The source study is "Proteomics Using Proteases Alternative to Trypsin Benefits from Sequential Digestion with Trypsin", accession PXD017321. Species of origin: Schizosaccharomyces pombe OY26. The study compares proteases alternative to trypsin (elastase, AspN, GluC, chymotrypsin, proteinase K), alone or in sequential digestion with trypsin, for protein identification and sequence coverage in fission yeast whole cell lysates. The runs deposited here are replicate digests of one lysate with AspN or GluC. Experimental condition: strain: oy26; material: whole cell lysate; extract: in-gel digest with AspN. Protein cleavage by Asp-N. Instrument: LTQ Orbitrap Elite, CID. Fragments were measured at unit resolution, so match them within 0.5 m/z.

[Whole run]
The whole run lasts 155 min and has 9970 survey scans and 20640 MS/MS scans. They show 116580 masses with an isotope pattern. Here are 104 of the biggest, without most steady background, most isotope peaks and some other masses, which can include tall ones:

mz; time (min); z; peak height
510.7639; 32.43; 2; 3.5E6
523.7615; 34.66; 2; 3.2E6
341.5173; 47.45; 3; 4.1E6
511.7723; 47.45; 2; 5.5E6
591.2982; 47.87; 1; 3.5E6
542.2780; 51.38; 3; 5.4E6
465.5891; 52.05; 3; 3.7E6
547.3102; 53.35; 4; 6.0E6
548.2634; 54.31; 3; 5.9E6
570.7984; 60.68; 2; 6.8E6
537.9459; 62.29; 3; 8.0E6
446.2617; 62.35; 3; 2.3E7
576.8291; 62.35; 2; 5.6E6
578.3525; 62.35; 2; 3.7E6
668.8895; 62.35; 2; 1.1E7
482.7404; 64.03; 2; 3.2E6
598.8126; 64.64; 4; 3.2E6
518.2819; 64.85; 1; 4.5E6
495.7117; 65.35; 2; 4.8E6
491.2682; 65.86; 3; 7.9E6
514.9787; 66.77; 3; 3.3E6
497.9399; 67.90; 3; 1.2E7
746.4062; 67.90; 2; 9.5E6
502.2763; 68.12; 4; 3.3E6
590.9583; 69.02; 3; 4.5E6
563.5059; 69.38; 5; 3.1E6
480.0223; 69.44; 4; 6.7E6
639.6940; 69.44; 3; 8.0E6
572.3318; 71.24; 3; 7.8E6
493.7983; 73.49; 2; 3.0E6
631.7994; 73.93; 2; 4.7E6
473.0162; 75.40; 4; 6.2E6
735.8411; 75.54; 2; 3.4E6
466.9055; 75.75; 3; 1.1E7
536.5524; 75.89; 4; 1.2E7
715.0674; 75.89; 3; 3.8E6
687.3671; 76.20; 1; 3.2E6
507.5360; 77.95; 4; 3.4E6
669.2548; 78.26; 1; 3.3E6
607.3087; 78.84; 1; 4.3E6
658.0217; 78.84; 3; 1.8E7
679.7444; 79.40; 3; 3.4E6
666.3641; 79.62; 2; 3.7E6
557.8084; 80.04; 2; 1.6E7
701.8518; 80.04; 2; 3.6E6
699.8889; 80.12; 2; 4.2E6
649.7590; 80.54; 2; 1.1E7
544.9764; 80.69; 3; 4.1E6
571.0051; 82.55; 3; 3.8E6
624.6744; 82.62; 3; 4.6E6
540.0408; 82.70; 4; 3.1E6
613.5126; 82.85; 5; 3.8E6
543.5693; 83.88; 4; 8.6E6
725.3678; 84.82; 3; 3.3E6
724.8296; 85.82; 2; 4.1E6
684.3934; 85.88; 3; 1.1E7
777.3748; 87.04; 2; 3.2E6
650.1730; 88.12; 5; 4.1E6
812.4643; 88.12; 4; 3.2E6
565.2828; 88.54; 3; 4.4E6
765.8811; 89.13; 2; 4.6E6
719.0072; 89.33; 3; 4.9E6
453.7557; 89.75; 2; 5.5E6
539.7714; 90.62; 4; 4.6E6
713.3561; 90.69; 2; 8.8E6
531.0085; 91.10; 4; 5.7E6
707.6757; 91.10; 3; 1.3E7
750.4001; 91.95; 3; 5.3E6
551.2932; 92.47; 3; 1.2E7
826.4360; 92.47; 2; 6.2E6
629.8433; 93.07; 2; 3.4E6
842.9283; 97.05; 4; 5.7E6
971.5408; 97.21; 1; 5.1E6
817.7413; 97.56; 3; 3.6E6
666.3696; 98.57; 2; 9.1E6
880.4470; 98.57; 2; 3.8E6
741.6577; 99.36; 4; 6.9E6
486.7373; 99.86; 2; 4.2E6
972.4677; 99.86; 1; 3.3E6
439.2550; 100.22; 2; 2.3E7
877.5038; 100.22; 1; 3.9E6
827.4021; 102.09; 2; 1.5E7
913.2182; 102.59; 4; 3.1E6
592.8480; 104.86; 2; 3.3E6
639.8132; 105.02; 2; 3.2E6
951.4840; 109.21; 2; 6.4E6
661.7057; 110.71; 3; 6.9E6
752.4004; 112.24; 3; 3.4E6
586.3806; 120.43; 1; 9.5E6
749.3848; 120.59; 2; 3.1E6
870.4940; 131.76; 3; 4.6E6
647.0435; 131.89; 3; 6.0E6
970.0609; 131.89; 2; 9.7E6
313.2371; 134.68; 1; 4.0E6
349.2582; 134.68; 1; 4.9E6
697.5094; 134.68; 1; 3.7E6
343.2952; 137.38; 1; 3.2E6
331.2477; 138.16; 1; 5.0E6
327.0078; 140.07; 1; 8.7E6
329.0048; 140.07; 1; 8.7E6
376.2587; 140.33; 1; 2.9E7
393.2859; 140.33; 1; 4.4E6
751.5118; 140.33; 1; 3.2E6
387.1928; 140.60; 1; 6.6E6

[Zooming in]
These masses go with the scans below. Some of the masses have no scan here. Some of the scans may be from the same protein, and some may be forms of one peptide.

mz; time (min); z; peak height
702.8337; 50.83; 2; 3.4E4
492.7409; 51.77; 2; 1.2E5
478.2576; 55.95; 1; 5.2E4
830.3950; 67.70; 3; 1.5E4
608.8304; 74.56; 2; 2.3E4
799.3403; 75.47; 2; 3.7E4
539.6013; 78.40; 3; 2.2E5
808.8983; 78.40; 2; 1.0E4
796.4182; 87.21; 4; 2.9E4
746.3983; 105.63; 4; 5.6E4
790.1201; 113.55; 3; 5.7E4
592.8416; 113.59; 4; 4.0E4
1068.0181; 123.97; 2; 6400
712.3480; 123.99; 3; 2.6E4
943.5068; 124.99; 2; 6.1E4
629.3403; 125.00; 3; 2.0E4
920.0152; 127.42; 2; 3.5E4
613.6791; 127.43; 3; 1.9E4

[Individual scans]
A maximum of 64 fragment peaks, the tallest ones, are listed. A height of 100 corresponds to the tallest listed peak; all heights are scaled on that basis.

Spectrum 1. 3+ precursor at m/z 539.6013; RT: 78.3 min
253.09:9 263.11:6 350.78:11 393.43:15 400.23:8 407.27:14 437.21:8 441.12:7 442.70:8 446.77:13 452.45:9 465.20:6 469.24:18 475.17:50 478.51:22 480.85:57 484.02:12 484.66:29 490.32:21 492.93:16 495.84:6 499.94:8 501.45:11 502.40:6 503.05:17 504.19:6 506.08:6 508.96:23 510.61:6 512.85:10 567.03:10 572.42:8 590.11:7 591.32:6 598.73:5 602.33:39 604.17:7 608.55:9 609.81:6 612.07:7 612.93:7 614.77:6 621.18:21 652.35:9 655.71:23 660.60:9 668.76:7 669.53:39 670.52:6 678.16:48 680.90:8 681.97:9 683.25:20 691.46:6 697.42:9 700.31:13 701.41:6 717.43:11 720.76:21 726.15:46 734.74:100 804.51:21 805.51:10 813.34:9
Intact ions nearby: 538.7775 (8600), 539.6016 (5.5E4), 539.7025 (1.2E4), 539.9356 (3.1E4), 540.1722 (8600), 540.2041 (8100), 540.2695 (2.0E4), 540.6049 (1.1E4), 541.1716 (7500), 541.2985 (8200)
Leading candidate: DHFHYLGKELNLM
Match probability: 99%
Could also be: none
What each peak is:
- y2, 263.11
- y4, 490.32
- y7, 804.51
- y12(3+), 501.45
- b2, 253.09
- b3, 400.23
- b5, 700.31
- b5(2+), 350.78
- b6, 813.34
- b6(2+), 407.27
- b8(2+), 499.94
- b10(2+), 621.18
- b11(2+), 678.16
- b12(2+), 734.74
- y5-NH3, 602.33
- y11(2+) or b5-NH3, 683.25
- b5 13C, 701.41
- y7 13C, 805.51

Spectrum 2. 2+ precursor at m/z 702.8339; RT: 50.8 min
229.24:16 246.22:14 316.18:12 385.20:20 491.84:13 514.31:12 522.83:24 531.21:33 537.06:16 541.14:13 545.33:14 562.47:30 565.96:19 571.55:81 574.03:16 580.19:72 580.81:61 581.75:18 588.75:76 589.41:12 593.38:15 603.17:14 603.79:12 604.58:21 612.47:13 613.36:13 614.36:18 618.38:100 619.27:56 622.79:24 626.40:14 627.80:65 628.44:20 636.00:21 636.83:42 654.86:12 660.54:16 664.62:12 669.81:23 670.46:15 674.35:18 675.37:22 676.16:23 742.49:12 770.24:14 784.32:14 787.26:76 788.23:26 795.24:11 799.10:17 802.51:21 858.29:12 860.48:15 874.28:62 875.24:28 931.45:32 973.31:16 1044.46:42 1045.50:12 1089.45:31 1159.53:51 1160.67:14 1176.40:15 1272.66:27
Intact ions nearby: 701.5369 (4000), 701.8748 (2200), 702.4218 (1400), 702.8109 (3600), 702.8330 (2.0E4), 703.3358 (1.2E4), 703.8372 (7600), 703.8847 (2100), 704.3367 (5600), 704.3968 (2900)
Leading candidate: DISSKSPSGNDALN
Match probability: 99%
Could also be: none
What each peak is:
- y2, 246.22
- y6, 603.17
- y8, 787.26
- y9, 874.28
- y11, 1089.45
- y11(2+), 545.33
- y12, 1176.40
- y12(2+), 588.75
- b2, 229.24
- b3, 316.18
- b5, 531.21
- b6, 618.38
- b8, 802.51
- b10, 973.31
- b12, 1159.53
- b13, 1272.66
- b13(2+), 636.83
- y8-NH3, 770.24
- b4-H2O, 385.20
- b5-NH3, 514.31
- b8-H2O, 784.32
- y8 13C, 788.23
- y9 13C, 875.24
- b12 13C, 1160.67

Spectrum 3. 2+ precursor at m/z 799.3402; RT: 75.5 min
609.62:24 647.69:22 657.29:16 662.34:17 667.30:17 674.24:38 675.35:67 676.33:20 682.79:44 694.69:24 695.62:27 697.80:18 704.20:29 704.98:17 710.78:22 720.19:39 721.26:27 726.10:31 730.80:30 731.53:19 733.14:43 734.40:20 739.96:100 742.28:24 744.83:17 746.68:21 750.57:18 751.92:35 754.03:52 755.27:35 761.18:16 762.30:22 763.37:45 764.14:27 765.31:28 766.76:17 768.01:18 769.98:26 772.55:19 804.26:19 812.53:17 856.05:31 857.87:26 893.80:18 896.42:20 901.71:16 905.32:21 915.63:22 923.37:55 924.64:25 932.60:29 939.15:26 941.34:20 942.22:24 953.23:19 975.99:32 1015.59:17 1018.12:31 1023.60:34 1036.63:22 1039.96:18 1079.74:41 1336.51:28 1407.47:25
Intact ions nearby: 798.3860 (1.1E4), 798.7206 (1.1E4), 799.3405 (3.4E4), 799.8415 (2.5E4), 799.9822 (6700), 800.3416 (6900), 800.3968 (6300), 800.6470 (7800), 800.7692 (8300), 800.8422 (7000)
Leading candidate: DDMSLIKEDC[Carbamidomethyl]EAAT
Match probability: 99%
Could also be: none
What each peak is:
- y8, 923.37
- y9, 1036.63
- b6, 675.35
- b8, 932.60
- b11, 1336.51
- b12, 1407.47
- b13(2+), 739.96
- b6-H2O, 657.29
- b6 13C, 676.33

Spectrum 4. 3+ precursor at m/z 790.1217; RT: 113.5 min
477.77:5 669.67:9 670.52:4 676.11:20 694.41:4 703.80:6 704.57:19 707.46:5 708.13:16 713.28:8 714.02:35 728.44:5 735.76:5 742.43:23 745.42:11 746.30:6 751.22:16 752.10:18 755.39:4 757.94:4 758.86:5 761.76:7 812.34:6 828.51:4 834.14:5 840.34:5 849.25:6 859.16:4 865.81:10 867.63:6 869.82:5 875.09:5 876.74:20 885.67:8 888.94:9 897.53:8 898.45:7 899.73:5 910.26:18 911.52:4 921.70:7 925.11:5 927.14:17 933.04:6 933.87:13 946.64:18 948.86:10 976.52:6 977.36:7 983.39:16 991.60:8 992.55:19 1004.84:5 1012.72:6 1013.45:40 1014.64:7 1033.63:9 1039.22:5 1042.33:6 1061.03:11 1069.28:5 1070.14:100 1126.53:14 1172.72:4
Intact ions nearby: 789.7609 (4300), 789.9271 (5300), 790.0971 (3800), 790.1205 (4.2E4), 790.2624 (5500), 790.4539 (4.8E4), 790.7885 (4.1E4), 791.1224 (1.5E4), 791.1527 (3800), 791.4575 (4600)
Leading candidate: DATVETLKAIEGKIARQAEILV
Match probability: 99%
Could also be: none
What each peak is:
- y7, 828.51
- y9, 1012.72
- y16(2+), 876.74
- y17(2+), 927.14
- y18(2+), 991.60
- y21(3+), 752.10
- b18(2+), 948.86
- b19(2+), 1013.45
- b21(2+), 1126.53
- b21(3+), 751.22
- b9-H2O, 911.52

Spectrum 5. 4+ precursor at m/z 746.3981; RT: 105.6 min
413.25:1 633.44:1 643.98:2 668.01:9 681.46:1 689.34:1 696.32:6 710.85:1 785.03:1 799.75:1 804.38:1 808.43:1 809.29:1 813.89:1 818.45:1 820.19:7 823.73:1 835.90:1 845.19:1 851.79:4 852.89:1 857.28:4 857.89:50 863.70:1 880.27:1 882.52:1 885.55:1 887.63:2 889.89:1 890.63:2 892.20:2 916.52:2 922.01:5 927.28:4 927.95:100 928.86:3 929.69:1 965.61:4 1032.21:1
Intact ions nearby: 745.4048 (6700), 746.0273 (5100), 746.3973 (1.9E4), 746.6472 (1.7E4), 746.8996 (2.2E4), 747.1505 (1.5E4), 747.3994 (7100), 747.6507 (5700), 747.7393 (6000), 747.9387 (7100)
Leading candidate: unassigned

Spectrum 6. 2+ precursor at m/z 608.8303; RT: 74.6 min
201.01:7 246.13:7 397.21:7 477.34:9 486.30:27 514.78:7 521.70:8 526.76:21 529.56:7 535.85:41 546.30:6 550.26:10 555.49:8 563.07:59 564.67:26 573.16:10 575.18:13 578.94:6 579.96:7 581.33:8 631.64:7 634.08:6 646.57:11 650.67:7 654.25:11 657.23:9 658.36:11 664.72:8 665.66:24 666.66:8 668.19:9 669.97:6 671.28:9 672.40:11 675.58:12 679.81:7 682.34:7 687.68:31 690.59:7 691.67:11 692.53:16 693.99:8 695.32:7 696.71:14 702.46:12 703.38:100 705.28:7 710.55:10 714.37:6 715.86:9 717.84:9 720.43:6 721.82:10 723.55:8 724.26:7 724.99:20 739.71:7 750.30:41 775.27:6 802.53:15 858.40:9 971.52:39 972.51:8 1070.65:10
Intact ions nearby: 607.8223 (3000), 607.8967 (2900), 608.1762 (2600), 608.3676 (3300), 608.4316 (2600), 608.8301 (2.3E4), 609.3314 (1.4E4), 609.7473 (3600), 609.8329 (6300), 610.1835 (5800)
Leading candidate: DVTVSERALVGA
Match probability: 98%
Could also be: none
What each peak is:
- y3, 246.13
- y8, 802.53
- b8, 858.40
- b9, 971.52
- b10, 1070.65
- b10(2+), 535.85
- b4-H2O, 397.21
- b9 13C, 972.51

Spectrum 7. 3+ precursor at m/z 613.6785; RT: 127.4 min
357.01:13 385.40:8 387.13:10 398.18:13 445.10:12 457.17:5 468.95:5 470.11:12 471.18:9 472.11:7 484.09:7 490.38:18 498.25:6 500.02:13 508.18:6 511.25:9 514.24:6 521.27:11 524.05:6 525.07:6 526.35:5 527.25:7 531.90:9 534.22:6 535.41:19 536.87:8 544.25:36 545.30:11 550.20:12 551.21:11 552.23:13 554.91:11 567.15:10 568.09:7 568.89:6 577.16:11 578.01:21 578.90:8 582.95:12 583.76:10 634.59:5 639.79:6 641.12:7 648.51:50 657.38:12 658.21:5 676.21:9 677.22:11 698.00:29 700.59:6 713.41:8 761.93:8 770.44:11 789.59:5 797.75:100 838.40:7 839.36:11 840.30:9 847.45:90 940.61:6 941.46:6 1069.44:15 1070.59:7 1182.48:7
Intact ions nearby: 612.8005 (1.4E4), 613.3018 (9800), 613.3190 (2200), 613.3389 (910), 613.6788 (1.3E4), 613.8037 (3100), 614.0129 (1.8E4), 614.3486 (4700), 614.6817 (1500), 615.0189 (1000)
Leading candidate: DLQLKNDLELLVQAVQ
Match probability: 99%
Could also be: none
What each peak is:
- y4, 445.10
- y5, 544.25
- y6, 657.38
- y7, 770.44
- b3, 357.01
- b4, 470.11
- b8, 940.61
- b9, 1069.44
- b9(2+), 535.41
- b10, 1182.48
- b11(2+), 648.51
- b12(2+), 698.00
- b13(2+), 761.93
- b14(2+), 797.75
- b15(2+), 847.45
- b10-H2O(2+), 582.95
- y5 13C, 545.30
- y6 13C, 658.21
- b9 13C, 1070.59

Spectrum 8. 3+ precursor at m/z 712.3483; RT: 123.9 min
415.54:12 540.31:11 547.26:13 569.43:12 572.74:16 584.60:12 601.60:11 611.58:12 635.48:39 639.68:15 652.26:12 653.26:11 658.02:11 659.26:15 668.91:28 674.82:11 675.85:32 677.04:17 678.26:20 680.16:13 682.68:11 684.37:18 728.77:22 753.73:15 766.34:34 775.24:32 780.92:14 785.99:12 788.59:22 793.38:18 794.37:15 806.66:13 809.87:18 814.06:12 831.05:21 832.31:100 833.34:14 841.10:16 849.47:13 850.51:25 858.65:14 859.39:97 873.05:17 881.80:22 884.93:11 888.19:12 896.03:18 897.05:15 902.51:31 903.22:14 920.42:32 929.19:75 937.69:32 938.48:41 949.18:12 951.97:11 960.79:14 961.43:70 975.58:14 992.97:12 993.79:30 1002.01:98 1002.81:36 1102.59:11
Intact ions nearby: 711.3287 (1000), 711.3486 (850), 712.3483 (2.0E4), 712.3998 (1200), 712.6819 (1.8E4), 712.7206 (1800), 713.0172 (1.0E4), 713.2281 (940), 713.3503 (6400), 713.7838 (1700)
Leading candidate: DVASTILQTLMEREESAQN
Match probability: 99%
Could also be: none
What each peak is:
- y9(2+), 547.26
- y13(2+), 775.24
- y17(2+), 961.43
- b15(2+), 859.39
- b16(2+), 902.51
- b18(2+), 1002.01
- y6-H2O, 659.26
- b17-H2O(2+) or b9, 929.19

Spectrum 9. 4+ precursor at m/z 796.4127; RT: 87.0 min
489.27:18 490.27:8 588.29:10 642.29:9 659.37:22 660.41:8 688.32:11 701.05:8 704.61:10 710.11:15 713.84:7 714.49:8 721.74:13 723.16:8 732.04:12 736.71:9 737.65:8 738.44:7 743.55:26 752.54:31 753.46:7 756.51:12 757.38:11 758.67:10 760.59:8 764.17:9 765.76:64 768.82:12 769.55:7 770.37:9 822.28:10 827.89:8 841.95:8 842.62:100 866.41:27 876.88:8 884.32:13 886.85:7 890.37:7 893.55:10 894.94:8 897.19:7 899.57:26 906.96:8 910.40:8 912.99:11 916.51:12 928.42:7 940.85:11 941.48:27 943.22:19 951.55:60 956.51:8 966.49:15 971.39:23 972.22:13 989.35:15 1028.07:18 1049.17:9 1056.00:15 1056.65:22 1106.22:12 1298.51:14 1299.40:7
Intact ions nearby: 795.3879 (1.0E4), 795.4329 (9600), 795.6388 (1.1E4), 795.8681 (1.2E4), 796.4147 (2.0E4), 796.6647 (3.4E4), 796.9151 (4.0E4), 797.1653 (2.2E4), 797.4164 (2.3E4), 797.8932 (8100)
Leading candidate: DKYLYSSEENTKAGALLGIGVTNVAVRNEA
Match probability: 90%
Could also be: none
What each peak is:
- y4, 489.27
- y5, 588.29
- y6, 659.37
- b6, 770.37
- b13(2+), 765.76
- b18(2+), 971.39
- b20(2+), 1056.00
- b20(3+), 704.61
- b25(2+), 1298.51
- y9-NH3, 956.51
- b6-H2O, 752.54
- y4 13C, 490.27
- y6 13C, 660.41
- b6-H2O 13C, 753.46

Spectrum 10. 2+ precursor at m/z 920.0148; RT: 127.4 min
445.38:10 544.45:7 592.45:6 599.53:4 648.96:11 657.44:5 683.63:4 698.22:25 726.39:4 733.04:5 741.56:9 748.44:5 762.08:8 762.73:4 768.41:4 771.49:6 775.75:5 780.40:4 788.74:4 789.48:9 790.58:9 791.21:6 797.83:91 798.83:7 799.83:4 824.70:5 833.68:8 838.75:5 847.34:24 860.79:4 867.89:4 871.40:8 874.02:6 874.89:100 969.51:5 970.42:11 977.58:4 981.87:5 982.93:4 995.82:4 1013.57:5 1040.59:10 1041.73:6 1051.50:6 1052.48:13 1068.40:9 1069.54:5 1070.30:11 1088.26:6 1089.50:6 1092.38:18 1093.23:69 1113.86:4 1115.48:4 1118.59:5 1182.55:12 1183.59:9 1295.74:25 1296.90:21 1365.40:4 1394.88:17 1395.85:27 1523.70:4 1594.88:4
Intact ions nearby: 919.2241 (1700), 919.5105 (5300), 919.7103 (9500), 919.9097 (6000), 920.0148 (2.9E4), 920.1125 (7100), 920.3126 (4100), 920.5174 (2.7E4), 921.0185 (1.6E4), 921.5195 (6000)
Same neutral mass as scan 7, at another charge and at about the same time. Recurring here: scan 7's b10, b12(2+), b13(2+), b14(2+), b15(2+), y4, y5 and y6.
Leading candidate: DLQLKNDLELLVQAVQ
Match probability: 99%
Could also be: none
What each peak is:
- y4, 445.38
- y5, 544.45
- y6, 657.44
- b10, 1182.55
- b11, 1295.74
- b12, 1394.88
- b12(2+), 698.22
- b13(2+), 762.08
- b14(2+), 797.83
- b15(2+), 847.34
- b9-H2O, 1051.50
- b9-NH3, 1052.48
- b10 13C, 1183.59
- b11 13C, 1296.90

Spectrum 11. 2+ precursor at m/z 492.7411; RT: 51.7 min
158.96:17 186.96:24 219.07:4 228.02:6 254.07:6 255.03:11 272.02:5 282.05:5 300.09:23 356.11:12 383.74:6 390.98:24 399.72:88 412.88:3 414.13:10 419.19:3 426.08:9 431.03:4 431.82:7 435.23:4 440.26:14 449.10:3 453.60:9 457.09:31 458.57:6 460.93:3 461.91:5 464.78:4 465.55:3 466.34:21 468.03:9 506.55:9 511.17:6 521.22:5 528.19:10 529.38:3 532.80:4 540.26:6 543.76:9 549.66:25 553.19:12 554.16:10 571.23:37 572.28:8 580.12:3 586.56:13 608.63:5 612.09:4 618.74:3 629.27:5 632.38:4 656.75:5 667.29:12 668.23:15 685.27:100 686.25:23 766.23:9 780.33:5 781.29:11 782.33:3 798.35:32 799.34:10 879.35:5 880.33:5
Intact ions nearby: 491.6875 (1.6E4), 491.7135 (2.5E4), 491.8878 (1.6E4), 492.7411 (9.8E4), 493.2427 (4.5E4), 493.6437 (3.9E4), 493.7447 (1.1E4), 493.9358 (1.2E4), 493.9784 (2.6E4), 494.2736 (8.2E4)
Leading candidate: DALNNTHLS
Match probability: 99%
Could also be: none
What each peak is:
- y2, 219.07
- y3, 356.11
- y4, 457.09
- y5, 571.23
- y6, 685.27
- y7, 798.35
- y7(2+), 399.72
- y8(2+), 435.23
- b2, 186.96
- b3, 300.09
- b4, 414.13
- b5, 528.19
- b6, 629.27
- b7, 766.23
- b8, 879.35
- b8(2+), 440.26
- y5-H2O, 553.19
- y6-H2O, 667.29
- y6-NH3, 668.23
- y7-H2O, 780.33
- y7-NH3, 781.29
- b3-H2O, 282.05
- b5-NH3, 511.17
- a2, 158.96
- a3, 272.02
- b5 13C, 529.38
- y5 13C, 572.28
- y6 13C, 686.25
- y7-NH3 13C, 782.33
- y7 13C, 799.34

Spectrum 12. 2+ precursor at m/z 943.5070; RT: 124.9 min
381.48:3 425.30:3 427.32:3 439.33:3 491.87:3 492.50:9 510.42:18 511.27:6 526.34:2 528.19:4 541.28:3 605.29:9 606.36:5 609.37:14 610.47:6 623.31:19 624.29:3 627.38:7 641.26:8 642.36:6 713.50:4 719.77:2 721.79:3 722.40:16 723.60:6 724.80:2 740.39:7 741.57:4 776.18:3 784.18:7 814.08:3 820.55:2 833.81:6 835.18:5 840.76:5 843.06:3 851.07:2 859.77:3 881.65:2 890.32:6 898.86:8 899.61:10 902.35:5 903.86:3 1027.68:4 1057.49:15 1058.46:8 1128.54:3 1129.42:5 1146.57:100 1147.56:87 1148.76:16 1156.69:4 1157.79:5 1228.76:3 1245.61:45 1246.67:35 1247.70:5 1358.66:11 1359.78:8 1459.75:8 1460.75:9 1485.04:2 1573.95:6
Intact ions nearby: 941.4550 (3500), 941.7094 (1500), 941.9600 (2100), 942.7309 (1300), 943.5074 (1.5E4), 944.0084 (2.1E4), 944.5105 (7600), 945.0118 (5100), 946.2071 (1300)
Leading candidate: ELALTIVPFFLTHNAEA
Match probability: 99%
Could also be: none
What each peak is:
- y5, 541.28
- y8, 902.35
- y10, 1146.57
- y11, 1245.61
- y12, 1358.66
- y13, 1459.75
- b4, 427.32
- b5, 528.19
- b6, 641.26
- b7, 740.39
- y10-H2O, 1128.54
- y10-NH3, 1129.42
- b6-H2O, 623.31
- b7-H2O, 722.40
- b7 13C, 741.57
- y10 13C, 1147.56
- y11 13C, 1246.67
- y12 13C, 1359.78

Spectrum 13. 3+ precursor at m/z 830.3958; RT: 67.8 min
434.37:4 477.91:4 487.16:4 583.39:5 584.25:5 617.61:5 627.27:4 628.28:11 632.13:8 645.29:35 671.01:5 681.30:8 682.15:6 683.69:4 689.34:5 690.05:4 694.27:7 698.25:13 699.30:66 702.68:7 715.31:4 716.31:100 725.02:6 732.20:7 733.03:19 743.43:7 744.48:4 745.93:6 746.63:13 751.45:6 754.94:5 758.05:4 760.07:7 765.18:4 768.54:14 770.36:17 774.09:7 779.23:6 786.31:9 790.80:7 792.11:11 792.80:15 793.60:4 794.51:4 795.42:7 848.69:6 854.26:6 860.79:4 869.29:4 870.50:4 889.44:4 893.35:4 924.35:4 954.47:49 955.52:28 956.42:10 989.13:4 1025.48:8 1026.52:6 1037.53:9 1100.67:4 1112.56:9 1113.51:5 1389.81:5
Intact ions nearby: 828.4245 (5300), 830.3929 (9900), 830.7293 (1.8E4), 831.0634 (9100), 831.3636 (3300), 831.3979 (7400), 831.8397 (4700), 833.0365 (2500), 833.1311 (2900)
Leading candidate: no confident match

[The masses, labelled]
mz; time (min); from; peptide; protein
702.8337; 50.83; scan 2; DISSKSPSGNDALN; rpn1
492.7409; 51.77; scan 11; DALNNTHLS; rpn1
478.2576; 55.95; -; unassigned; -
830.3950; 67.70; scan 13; unassigned; -
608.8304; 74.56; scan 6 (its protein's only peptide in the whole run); DVTVSERALVGA; tif223 (rests on one peptide)
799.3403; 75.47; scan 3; DDMSLIKEDC[Carbamidomethyl]EAAT; rpn1
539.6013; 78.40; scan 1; DHFHYLGKELNLM; rpn1
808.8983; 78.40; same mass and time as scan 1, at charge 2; DHFHYLGKELNLM; rpn1
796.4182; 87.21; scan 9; DKYLYSSEENTKAGALLGIGVTNVAVRNEA; rpn1
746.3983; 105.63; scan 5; unassigned; -
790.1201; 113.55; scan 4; DATVETLKAIEGKIARQAEILV; rpn1
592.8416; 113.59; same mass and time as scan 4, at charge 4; DATVETLKAIEGKIARQAEILV; rpn1
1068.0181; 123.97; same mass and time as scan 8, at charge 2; DVASTILQTLMEREESAQN; rpn1
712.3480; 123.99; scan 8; DVASTILQTLMEREESAQN; rpn1
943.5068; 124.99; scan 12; ELALTIVPFFLTHNAEA; rpn1
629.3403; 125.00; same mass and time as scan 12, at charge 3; ELALTIVPFFLTHNAEA; rpn1
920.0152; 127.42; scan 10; DLQLKNDLELLVQAVQ; rpn1
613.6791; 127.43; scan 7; DLQLKNDLELLVQAVQ; rpn1

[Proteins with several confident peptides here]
- Scans 1, 2, 3, 4, 7, 8, 9, 10, 11 and 12: 9 peptides of 26S proteasome regulatory subunit rpn1 (rpn1, P87048). These scans cover residues 5-18, 50-65, 188-204, 275-288, 316-337, 429-458, 532-550 and 573-594 of its 891 residues.